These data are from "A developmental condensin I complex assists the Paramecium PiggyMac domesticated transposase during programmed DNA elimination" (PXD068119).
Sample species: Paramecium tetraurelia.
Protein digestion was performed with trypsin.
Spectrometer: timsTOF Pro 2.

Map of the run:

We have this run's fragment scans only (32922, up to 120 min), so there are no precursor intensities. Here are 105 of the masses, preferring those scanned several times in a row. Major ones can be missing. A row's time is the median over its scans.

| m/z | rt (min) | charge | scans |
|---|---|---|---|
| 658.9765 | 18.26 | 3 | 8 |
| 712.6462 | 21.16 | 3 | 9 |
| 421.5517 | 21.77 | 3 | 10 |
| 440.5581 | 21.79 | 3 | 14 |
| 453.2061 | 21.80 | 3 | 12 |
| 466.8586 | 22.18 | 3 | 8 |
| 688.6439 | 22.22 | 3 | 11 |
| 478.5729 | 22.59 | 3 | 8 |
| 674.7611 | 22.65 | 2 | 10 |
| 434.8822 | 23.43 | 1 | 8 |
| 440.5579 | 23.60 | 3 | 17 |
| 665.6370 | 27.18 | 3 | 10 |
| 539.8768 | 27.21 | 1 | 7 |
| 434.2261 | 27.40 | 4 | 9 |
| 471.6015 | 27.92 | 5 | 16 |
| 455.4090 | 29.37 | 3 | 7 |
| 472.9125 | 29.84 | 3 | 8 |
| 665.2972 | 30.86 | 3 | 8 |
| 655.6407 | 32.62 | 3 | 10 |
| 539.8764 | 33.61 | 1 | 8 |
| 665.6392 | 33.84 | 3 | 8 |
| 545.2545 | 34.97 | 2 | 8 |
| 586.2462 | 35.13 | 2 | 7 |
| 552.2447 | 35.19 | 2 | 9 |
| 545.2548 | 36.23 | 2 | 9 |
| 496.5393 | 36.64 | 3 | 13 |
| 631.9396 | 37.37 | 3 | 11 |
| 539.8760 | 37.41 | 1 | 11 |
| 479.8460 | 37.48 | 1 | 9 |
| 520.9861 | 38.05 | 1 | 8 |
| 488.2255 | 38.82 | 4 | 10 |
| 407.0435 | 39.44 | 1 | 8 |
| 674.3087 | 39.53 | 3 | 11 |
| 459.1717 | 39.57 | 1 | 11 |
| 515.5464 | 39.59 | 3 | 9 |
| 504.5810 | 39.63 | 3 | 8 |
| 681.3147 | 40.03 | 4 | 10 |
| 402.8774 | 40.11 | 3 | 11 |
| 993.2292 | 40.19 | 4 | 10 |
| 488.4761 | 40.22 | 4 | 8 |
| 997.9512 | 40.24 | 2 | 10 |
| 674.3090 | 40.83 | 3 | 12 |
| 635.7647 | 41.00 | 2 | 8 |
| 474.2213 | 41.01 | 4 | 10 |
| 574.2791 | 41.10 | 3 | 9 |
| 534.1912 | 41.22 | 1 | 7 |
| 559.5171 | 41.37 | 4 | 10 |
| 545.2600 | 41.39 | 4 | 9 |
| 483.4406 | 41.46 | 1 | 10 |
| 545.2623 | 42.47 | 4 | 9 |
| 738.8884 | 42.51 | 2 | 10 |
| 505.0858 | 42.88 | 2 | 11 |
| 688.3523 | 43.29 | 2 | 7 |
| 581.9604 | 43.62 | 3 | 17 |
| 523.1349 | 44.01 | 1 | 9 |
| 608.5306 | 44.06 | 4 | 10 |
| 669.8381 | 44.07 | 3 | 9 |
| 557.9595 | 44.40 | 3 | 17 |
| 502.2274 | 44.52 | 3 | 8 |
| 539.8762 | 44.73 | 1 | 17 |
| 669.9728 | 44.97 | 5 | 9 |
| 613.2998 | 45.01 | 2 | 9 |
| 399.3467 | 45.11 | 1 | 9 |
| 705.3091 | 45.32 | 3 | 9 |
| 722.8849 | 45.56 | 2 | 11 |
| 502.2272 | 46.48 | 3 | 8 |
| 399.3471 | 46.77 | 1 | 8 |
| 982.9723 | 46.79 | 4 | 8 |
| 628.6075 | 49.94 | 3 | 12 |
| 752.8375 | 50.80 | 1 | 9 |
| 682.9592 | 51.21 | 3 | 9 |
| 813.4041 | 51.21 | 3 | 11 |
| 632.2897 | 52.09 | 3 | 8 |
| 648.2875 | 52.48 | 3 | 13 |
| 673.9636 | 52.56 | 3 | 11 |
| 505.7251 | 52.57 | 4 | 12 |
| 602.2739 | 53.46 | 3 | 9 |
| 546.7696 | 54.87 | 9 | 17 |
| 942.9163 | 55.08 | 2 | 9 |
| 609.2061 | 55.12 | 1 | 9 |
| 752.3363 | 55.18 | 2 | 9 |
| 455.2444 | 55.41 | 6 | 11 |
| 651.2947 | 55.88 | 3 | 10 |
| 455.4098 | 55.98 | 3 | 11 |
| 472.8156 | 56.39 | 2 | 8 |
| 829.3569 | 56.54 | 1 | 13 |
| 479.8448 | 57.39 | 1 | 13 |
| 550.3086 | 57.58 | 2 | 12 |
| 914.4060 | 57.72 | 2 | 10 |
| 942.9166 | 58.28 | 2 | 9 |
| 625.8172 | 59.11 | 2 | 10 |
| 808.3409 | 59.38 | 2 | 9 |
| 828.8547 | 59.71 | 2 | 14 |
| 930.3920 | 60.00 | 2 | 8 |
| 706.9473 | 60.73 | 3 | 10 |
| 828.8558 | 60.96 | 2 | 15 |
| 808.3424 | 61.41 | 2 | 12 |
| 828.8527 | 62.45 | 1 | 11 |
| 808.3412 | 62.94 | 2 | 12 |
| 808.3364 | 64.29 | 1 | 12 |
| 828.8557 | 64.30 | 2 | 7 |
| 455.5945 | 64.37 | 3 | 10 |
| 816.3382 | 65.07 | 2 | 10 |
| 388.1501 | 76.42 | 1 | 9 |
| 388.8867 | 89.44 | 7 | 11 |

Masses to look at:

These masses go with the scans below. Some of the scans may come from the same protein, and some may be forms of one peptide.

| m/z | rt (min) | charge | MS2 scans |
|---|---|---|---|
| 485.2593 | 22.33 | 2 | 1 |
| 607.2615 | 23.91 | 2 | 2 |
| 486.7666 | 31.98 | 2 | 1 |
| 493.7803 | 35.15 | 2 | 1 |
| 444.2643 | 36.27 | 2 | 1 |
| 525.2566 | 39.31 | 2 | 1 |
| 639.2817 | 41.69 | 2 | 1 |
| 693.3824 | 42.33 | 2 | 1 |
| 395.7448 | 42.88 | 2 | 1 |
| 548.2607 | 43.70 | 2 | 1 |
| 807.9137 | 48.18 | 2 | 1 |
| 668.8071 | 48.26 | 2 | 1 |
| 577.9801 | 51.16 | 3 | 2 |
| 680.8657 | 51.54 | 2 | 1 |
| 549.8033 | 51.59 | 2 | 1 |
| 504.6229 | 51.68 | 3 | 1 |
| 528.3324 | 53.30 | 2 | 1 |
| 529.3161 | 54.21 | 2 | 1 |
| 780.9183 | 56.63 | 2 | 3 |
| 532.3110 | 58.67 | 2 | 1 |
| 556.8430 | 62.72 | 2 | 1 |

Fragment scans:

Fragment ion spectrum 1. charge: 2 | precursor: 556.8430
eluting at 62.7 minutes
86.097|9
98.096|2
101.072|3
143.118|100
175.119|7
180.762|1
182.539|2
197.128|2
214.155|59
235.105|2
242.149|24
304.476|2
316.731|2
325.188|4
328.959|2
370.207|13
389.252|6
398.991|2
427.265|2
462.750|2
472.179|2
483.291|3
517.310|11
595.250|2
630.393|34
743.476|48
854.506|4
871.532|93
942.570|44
Annotation: 86.10 [L/I immonium], 101.07 [Q immonium], 143.12 [a1], 175.12 [y1], 214.16 [a2], 242.15 [b2], 370.21 [b3], 389.25 [y3], 427.27 [y7-H2O^2], 483.29 [b4], 517.31 [y4], 630.39 [y5], 743.48 [y6], 854.51 [y7-NH3], 871.53 [y7], 942.57 [y8]
Suggested sequence: [Carbamidomethyl]-LAQLLQTLR - likely, 80%
From: Uncharacterized protein (GSPATT00025291001, A0EB90), if the peptide is right

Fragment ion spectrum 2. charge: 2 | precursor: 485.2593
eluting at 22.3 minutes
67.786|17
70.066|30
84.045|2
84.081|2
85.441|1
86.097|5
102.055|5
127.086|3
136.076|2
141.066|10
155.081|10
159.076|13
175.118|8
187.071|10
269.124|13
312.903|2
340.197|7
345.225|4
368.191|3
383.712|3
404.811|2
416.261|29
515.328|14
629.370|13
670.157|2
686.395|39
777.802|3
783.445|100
Annotation: 70.07 [P immonium], 84.05 [E-H2O immonium], 86.10 [L/I immonium], 102.06 [E immonium], 127.09 [int PG-CO], 155.08 [int PG], 159.08 [a2], 175.12 [y1], 187.07 [b2], 269.12 [int PGN], 345.23 [y3], 368.19 [int PGNV], 383.71 [y8-NH3^2], 416.26 [y4], 515.33 [y5], 629.37 [y6], 686.40 [y7], 783.45 [y8]
Suggested sequence: GEPGNVAGIR - confident, 99%
From: Profilin (GSPATT00028852001, A0BH00)

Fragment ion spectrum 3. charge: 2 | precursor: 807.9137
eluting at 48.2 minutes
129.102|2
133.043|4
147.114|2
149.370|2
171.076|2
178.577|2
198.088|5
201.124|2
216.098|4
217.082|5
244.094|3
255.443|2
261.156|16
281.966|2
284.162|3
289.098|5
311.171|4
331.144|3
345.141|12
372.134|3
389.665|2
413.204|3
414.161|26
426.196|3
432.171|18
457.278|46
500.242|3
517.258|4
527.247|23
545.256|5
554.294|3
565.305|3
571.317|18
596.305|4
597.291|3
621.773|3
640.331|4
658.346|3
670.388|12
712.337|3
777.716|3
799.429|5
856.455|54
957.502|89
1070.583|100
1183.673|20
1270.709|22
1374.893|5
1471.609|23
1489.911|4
Annotation: 129.10 [y1-H2O], 147.11 [y1], 198.09 [int QS-H2O], 201.12 [int SI], 216.10 [int QS], 217.08 [b2], 244.09 [int DQ], 261.16 [y2], 311.17 [int VNP], 345.14 [b3], 414.16 [b4-H2O], 432.17 [b4], 457.28 [y4], 527.25 [b5-H2O], 545.26 [b5], 554.29 [y5-NH3], 571.32 [y5], 640.33 [b6-H2O], 658.35 [b6], 670.39 [y6], 799.43 [y7], 856.46 [y8], 957.50 [y9], 1070.58 [y10], 1183.67 [y11], 1270.71 [y12]
Suggested sequence: TDQSILTGEVNPVNK - probable, 90%
From: P-type Ca(2+) transporter (SERCA2, Q9N9D8)

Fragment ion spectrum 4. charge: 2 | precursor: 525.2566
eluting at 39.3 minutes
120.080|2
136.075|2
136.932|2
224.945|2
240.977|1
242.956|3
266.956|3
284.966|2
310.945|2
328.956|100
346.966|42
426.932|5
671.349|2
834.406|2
Annotation: 120.08 [F immonium], 136.08 [Y immonium], 671.35 [y5], 834.41 [y6]
Suggested sequence: NTYYFVSR - probable, 90%
From: Uncharacterized protein (GSPATT00037540001, A0CE87)

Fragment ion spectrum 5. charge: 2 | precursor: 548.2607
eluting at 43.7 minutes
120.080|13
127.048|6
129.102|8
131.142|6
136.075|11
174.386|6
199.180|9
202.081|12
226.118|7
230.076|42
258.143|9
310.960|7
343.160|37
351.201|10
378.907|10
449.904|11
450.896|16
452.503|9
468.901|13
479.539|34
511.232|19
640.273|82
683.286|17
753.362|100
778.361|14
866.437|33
Annotation: 120.08 [F immonium], 129.10 [y1-H2O], 202.08 [a2], 230.08 [b2], 343.16 [b3], 351.20 [y3], 511.23 [y4], 640.27 [y5], 753.36 [y6], 866.44 [y7]
Suggested sequence: NDLIEC[Carbamidomethyl]GFK - confident, 98%
From: TOG domain-containing protein (GSPATT00032141001, A0BTP2)

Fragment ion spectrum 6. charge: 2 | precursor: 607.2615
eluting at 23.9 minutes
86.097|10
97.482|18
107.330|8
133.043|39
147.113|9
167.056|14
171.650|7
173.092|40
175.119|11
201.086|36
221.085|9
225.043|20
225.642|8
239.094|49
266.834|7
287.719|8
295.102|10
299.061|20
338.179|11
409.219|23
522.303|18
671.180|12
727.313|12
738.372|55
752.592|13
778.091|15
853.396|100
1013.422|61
Annotation: 86.10 [L/I immonium], 133.04 [C(cam) immonium], 173.09 [a2], 175.12 [y1], 201.09 [b2], 338.18 [y2], 409.22 [y3], 522.30 [y4], 738.37 [y6], 853.40 [y7], 1013.42 [y8]
Suggested sequence: AEC[Carbamidomethyl]DSEIAYR - confident, 99%
From: Uncharacterized protein (GSPATT00025291001, A0EB90)

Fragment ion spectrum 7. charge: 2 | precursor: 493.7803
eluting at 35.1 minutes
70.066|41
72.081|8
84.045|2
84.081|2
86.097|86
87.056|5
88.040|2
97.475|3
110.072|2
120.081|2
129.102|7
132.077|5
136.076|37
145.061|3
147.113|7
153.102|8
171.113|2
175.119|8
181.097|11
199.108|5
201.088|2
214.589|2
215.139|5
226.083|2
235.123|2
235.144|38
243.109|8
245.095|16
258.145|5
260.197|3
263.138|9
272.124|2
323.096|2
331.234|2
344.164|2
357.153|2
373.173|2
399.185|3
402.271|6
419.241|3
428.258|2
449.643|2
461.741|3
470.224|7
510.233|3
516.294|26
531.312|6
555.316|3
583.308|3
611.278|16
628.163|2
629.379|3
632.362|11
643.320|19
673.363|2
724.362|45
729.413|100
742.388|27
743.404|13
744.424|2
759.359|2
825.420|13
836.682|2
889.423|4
Annotation: 70.07 [P immonium], 84.05 [E-H2O immonium], 84.08 [K-NH3 immonium], 86.10 [L/I immonium], 129.10 [y1-H2O], 145.06 [b2], 147.11 [y1], 258.15 [b3], 260.20 [y2], 272.12 [int EAA], 331.23 [y3], 373.17 [int TEAA], 399.19 [int PTEA], 402.27 [y4], 470.22 [int PTEAA], 531.31 [y5], 583.31 [int PTEAAL], 632.36 [y6], 729.41 [y7]
Suggested sequence: SGLPTEAALK - confident, 99%
From: P-type Ca(2+) transporter (SERCA2, Q9N9D8)

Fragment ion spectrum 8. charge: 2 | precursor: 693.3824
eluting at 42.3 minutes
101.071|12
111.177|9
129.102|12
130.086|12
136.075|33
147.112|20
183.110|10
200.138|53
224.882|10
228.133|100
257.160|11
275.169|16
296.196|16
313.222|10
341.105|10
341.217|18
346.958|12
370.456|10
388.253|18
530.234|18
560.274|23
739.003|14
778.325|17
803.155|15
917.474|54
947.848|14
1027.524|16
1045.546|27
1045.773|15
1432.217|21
Annotation: 101.07 [Q immonium], 129.10 [y1-H2O], 130.09 [y1-NH3], 147.11 [y1], 200.14 [a2], 228.13 [b2], 257.16 [y2-H2O], 275.17 [y2], 313.22 [a3], 341.22 [b3], 388.25 [y3], 530.23 [int IQC[Carbamidomethyl]Q], 917.47 [y7], 1045.55 [y8]
Suggested sequence: LNIQC[Carbamidomethyl]QQLIQK - probable, 95%
From: GOLD domain-containing protein (GSPATT00032076001, A0BTH7)

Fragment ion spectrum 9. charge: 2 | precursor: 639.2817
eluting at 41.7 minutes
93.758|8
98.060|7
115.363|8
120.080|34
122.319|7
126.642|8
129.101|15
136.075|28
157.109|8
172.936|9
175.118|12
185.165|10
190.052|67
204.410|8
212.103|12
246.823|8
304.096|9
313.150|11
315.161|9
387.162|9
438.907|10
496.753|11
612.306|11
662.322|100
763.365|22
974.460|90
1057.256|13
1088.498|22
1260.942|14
Annotation: 120.08 [F immonium], 157.11 [y1-H2O], 175.12 [y1], 190.05 [b1], 212.10 [int NP], 304.10 [b2], 313.15 [int PNT], 662.32 [y5], 763.37 [y6], 974.46 [y8], 1088.50 [y9]
Suggested sequence: [Acetyl]-M[Oxidation]NPNTPFNER - confident, 99%
From: SF-assemblin (GSPATT00003161001, A0DYS6)

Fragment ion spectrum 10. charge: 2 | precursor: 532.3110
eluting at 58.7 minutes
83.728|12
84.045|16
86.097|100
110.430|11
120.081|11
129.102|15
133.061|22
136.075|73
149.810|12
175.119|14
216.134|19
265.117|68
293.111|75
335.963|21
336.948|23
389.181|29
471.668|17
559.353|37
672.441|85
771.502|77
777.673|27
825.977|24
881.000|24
Annotation: 84.05 [E-H2O immonium], 86.10 [L/I immonium], 136.08 [Y immonium], 175.12 [y1], 265.12 [a2], 293.11 [b2], 559.35 [y5], 672.44 [y6], 771.50 [y7]
Suggested sequence: YEVLLTGLR - confident, 98%
From: Protein SEY1 homolog 2 (GSPATT00022700001, A0E2L1)

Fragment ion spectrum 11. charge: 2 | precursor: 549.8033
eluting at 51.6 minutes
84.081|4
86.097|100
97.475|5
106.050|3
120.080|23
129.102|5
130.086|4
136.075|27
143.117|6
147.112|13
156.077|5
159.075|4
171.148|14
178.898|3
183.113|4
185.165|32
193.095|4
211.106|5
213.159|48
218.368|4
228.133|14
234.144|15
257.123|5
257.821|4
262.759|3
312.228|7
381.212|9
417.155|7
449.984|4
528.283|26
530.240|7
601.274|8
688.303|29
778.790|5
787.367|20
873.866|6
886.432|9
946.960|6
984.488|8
Annotation: 86.10 [L/I immonium], 156.08 [y1], 159.08 [int SA], 185.17 [a2], 213.16 [b2], 257.12 [y2], 312.23 [b3], 417.16 [y3], 530.24 [y4], 601.27 [y5], 688.30 [y6], 787.37 [y7], 886.43 [y8]
Suggested sequence: VLVVSALC[Carbamidomethyl]TH - confident, 99%
From: Cytochrome b-c1 complex subunit Rieske, mitochondrial (GSPATT00013163001, A0D3T1)

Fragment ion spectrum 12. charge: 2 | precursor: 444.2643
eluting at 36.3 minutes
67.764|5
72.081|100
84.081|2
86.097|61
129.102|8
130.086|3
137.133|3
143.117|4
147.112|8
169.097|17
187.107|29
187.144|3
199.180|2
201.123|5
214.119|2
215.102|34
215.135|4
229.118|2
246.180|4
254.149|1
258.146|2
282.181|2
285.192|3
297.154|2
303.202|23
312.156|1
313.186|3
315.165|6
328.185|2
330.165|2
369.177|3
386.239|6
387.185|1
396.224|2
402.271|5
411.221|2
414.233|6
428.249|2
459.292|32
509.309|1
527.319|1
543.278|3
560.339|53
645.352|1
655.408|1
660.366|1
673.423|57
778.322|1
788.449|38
Annotation: 72.08 [V immonium], 84.08 [K-NH3 immonium], 86.10 [L/I immonium], 129.10 [y1-H2O], 130.09 [y1-NH3], 147.11 [y1], 187.11 [a2], 201.12 [y2-NH3], 215.10 [b2], 229.12 [int DI], 312.16 [int DIT-H2O], 313.19 [int QIA], 328.19 [b3], 330.17 [int DIT], 411.22 [b4-H2O], 414.23 [int TQIA], 459.29 [y4], 560.34 [y5], 655.41 [y6-H2O], 673.42 [y6], 788.45 [y7]
Suggested sequence: VDITQIAK - confident, 98%
From: E3 ubiquitin-protein ligase RNF170 (GSPATT00036100001, A0C852)

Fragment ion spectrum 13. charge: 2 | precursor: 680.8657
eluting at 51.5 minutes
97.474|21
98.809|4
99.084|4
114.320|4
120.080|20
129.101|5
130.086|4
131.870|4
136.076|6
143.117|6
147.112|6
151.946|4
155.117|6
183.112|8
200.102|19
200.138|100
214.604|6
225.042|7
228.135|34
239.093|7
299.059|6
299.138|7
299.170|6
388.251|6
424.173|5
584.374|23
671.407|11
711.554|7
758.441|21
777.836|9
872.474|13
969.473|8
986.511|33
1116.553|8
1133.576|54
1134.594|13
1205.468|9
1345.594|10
Annotation: 120.08 [F immonium], 129.10 [y1-H2O], 130.09 [y1-NH3], 147.11 [y1], 200.14 [a2], 228.14 [b2], 388.25 [y3], 584.37 [y5], 671.41 [y6], 758.44 [y7], 872.47 [y8], 986.51 [y9], 1116.55 [y10-NH3], 1133.58 [y10]
Suggested sequence: NIFNNSSPVQLK - confident, 99%
From: GOLD domain-containing protein (GSPATT00032076001, A0BTH7)

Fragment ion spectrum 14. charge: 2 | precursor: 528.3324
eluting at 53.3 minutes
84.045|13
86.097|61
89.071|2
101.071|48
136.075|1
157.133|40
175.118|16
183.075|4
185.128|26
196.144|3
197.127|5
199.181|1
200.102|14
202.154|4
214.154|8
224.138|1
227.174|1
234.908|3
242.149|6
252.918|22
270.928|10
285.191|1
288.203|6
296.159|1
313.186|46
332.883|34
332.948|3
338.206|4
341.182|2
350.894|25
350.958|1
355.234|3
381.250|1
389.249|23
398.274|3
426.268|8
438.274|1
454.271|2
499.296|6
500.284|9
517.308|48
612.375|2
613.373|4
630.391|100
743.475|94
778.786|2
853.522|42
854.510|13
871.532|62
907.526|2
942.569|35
Annotation: 84.05 [Q-NH3 immonium], 86.10 [L/I immonium], 101.07 [Q immonium], 157.13 [a2], 175.12 [y1], 185.13 [b2], 199.18 [int LL-CO], 200.10 [int AQ], 214.15 [int QL-CO], 227.17 [int LL], 242.15 [int QL], 285.19 [a3], 288.20 [y2], 296.16 [b3-NH3], 313.19 [b3], 355.23 [int QLL], 389.25 [y3], 398.27 [a4], 426.27 [b4], 499.30 [y4-H2O], 500.28 [y4-NH3], 517.31 [y4], 612.38 [y5-H2O], 630.39 [y5], 743.48 [y6], 853.52 [y7-H2O], 854.51 [y7-NH3], 871.53 [y7], 942.57 [y8]
Suggested sequence: LAQLLQTLR - confident, 99%
From: Uncharacterized protein (GSPATT00025291001, A0EB90)

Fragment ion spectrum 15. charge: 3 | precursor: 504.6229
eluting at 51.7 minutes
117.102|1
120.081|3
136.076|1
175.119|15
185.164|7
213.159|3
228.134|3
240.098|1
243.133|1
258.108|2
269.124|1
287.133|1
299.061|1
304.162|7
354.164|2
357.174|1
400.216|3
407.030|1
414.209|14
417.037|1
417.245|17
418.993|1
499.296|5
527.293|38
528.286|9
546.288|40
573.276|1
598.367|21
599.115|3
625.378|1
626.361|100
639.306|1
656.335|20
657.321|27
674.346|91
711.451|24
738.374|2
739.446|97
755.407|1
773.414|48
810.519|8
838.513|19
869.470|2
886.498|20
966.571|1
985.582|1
Annotation: 175.12 [y1], 185.16 [int LV-CO], 213.16 [int LV], 228.13 [int VQ], 240.10 [int QE-H2O], 243.13 [int EL], 258.11 [int QE], 287.13 [y2-NH3], 304.16 [y2], 357.17 [int VQE], 400.22 [y3-NH3], 414.21 [b3], 417.25 [y3], 499.30 [a4], 527.29 [b4], 546.29 [y4], 598.37 [a5], 626.36 [b5], 656.34 [y5-H2O], 657.32 [y5-NH3], 674.35 [y5], 711.45 [a6], 739.45 [b6], 755.41 [y6-H2O], 773.41 [y6], 810.52 [a7], 838.51 [b7], 869.47 [y7-NH3], 886.50 [y7], 966.57 [b8]
Suggested sequence: RQELVLVQELER - confident, 99%
From: Uncharacterized protein (GSPATT00025291001, A0EB90)

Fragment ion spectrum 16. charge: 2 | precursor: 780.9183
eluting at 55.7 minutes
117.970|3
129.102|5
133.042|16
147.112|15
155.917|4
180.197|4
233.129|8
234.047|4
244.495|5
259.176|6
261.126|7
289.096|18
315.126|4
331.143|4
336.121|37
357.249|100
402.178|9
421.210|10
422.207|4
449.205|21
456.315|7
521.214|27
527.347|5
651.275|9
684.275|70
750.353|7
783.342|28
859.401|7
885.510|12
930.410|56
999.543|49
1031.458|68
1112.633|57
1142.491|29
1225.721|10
Annotation: 129.10 [y1-H2O], 147.11 [y1], 233.13 [int M[Oxidation]I-CO], 261.13 [int M[Oxidation]I], 336.12 [b3], 357.25 [y3], 421.21 [a4], 449.21 [b4], 456.32 [y4], 527.35 [y5], 885.51 [y9], 999.54 [y10], 1112.63 [y11], 1225.72 [y12]
Suggested sequence: STM[Oxidation]ILNSDGVAVPLK - confident, 99%
From: P-type Ca(2+) transporter (SERCA2, Q9N9D8)

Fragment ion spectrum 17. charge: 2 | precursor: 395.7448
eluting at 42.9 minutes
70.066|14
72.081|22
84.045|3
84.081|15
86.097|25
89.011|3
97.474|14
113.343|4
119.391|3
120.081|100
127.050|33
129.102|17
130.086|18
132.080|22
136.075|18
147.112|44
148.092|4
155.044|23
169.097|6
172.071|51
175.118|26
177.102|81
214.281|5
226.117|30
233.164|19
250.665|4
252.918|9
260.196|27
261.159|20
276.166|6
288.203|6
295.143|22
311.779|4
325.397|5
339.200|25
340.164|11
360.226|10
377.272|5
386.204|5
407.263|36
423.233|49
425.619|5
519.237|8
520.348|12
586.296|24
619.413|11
Annotation: 72.08 [V immonium], 84.08 [K-NH3 immonium], 86.10 [L/I immonium], 120.08 [F immonium], 129.10 [y1-H2O], 130.09 [y1-NH3], 147.11 [y1], 155.04 [b2-NH3], 172.07 [b2], 233.16 [int LF-CO], 260.20 [y2], 261.16 [int LF], 360.23 [int VLF], 407.26 [y3], 520.35 [y4], 619.41 [y5]
Suggested sequence: GNVLFIK - probable, 95%
From: P-type Ca(2+) transporter (SERCA2, Q9N9D8)

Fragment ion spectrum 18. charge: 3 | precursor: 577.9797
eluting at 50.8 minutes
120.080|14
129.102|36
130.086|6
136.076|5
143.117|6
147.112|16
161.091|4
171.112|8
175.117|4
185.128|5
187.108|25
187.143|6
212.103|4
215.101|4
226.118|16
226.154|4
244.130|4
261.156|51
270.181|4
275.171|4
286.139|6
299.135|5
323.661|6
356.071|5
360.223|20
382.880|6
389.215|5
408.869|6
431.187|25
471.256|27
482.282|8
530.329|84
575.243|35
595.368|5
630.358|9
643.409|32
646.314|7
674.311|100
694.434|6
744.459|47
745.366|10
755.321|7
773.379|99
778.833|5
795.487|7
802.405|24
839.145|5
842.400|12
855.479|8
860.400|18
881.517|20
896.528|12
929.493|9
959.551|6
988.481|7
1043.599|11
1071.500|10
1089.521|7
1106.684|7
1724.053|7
Annotation: 129.10 [y1-H2O], 130.09 [y1-NH3], 143.12 [int IG-CO], 147.11 [y1], 161.09 [a2], 171.11 [int IG], 187.11 [int VS], 215.10 [int DV], 244.13 [y2-NH3], 261.16 [y2], 270.18 [int GLV], 360.22 [y3], 530.33 [y5], 575.24 [b5], 643.41 [y6], 646.31 [a6], 674.31 [b6], 744.46 [y7], 773.38 [b7], 842.40 [b8-H2O], 855.48 [y8-NH3], 860.40 [b8], 959.55 [y9], 988.48 [b9], 1071.50 [b10-H2O], 1089.52 [b10]
Suggested sequence: TSDRDVVSQTIGLVNK - confident, 99%
From: Trichocyst matrix protein T2-A (T2A, Q27173)

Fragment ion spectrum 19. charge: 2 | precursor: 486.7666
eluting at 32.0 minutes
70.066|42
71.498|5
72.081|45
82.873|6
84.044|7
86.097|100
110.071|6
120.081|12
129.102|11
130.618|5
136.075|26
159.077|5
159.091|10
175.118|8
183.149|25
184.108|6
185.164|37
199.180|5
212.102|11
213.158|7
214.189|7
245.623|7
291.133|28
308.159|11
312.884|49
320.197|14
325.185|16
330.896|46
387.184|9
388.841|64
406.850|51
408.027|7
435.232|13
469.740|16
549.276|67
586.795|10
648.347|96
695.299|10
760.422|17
Annotation: 70.07 [P immonium], 72.08 [V immonium], 86.10 [L/I immonium], 136.08 [Y immonium], 175.12 [y1], 184.11 [a2], 185.16 [int IV-CO], 212.10 [b2], 213.16 [int IV], 308.16 [b3-NH3], 325.19 [b3], 435.23 [y3], 549.28 [y4], 648.35 [y5]
Suggested sequence: NPIVNYPR - probable, 95%
From: Uncharacterized protein (GSPATT00032524001, A0BVV5)

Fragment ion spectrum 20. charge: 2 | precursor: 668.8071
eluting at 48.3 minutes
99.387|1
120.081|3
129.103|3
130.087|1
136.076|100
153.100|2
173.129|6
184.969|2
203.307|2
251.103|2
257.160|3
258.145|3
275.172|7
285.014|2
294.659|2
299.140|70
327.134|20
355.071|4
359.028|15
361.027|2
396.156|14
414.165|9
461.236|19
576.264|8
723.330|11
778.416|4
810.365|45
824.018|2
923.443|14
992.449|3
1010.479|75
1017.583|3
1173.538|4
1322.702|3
Annotation: 120.08 [F immonium], 129.10 [y1-H2O], 130.09 [y1-NH3], 136.08 [Y immonium], 251.10 [int YS], 257.16 [y2-H2O], 258.15 [y2-NH3], 275.17 [y2], 299.14 [a2], 327.13 [b2], 396.16 [b3-H2O], 414.17 [b3], 461.24 [y4], 576.26 [y5], 723.33 [y6], 810.37 [y7], 923.44 [y8], 1010.48 [y9], 1173.54 [y10]
Suggested sequence: YYSISFDGEQK - confident, 99%
From: Profilin (GSPATT00028852001, A0BH00)

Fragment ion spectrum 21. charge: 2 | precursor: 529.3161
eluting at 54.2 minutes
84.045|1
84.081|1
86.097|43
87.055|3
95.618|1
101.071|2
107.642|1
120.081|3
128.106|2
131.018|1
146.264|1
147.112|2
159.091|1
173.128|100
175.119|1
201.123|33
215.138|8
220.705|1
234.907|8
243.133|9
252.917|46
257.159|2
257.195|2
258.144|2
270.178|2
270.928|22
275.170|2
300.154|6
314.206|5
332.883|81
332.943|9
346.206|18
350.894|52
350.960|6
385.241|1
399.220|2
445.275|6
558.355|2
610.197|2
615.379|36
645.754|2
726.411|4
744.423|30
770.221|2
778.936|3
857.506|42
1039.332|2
Annotation: 84.05 [E-H2O immonium], 84.08 [K-NH3 immonium], 86.10 [L/I immonium], 101.07 [Q immonium], 147.11 [y1], 173.13 [a2], 201.12 [b2], 215.14 [int LE-CO], 243.13 [int LE], 257.16 [y2-H2O], 258.14 [y2-NH3], 270.18 [int GLV], 275.17 [y2], 300.15 [int LEG], 314.21 [b3], 346.21 [y3], 399.22 [int EGLV], 445.28 [y4], 558.36 [y5], 615.38 [y6], 726.41 [y7-H2O], 744.42 [y7], 857.51 [y8]
Suggested sequence: SILEGLVAQK - confident, 99%
From: Trichocyst matrix protein T2-A (T2A, Q27173) (or a close relative)

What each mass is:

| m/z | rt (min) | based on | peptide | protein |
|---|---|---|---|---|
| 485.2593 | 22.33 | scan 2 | GEPGNVAGIR | Profilin (A0BH00) |
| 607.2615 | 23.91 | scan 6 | AEC[Carbamidomethyl]DSEIAYR | Uncharacterized protein (A0EB90) |
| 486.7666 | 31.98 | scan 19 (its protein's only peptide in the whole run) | NPIVNYPR | Uncharacterized protein (A0BVV5) (rests on one peptide) |
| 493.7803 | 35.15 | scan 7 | SGLPTEAALK | SERCA2 |
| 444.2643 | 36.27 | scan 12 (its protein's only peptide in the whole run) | VDITQIAK | E3 ubiquitin-protein ligase RNF170 (A0C852) (rests on one peptide) |
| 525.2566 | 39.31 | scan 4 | NTYYFVSR | Uncharacterized protein (A0CE87) |
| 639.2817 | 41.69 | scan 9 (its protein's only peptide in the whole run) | [Acetyl]-M[Oxidation]NPNTPFNER | SF-assemblin (A0DYS6) (rests on one peptide) |
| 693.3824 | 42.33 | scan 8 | LNIQC[Carbamidomethyl]QQLIQK | GOLD domain-containing protein (A0BTH7) |
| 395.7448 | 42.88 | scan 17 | GNVLFIK | SERCA2 |
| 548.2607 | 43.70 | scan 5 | NDLIEC[Carbamidomethyl]GFK | TOG domain-containing protein (A0BTP2) |
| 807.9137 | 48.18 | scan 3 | TDQSILTGEVNPVNK | SERCA2 |
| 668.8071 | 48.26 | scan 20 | YYSISFDGEQK | Profilin (A0BH00) |
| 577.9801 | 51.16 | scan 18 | TSDRDVVSQTIGLVNK | T2A |
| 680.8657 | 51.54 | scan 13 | NIFNNSSPVQLK | GOLD domain-containing protein (A0BTH7) |
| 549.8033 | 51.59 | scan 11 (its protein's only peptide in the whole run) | VLVVSALC[Carbamidomethyl]TH | Cytochrome b-c1 complex subunit Rieske, mitochondrial (A0D3T1) (rests on one peptide) |
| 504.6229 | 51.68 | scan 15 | RQELVLVQELER | Uncharacterized protein (A0EB90) |
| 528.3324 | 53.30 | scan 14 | LAQLLQTLR | Uncharacterized protein (A0EB90) |
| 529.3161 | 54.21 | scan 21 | SILEGLVAQK | T2A (or a close relative) |
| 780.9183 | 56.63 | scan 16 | STM[Oxidation]ILNSDGVAVPLK | SERCA2 |
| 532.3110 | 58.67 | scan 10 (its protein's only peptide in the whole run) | YEVLLTGLR | GSPATT00022700001 (rests on one peptide) |
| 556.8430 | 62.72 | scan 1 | [Carbamidomethyl]-LAQLLQTLR (uncertain) | Uncharacterized protein (A0EB90), if the peptide is right |

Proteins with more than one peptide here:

- Scans 2 and 20: 2 peptides of Profilin (GSPATT00028852001, A0BH00). These scans cover residues 73-82 and 88-98 of its 156 residues.
- Scans 3, 7, 16 and 17: 4 peptides of P-type Ca(2+) transporter (SERCA2, Q9N9D8). These scans cover residues 181-195, 444-453, 512-518 and 528-542 of its 1037 residues.
- Scans 6, 14 and 15: 3 peptides of Uncharacterized protein (GSPATT00025291001, A0EB90). These scans cover residues 79-88, 225-233 and 329-340 of its 350 residues. Scan 1 may belong here too.
- Scans 8 and 13: 2 peptides of GOLD domain-containing protein (GSPATT00032076001, A0BTH7). These scans cover residues 167-178 and 279-289 of its 436 residues.
- Scans 18 and 21: 2 peptides of Trichocyst matrix protein T2-A (T2A, Q27173). These scans cover residues 117-126 and 352-367 of its 386 residues. 1 of the peptides could also come from a close relative.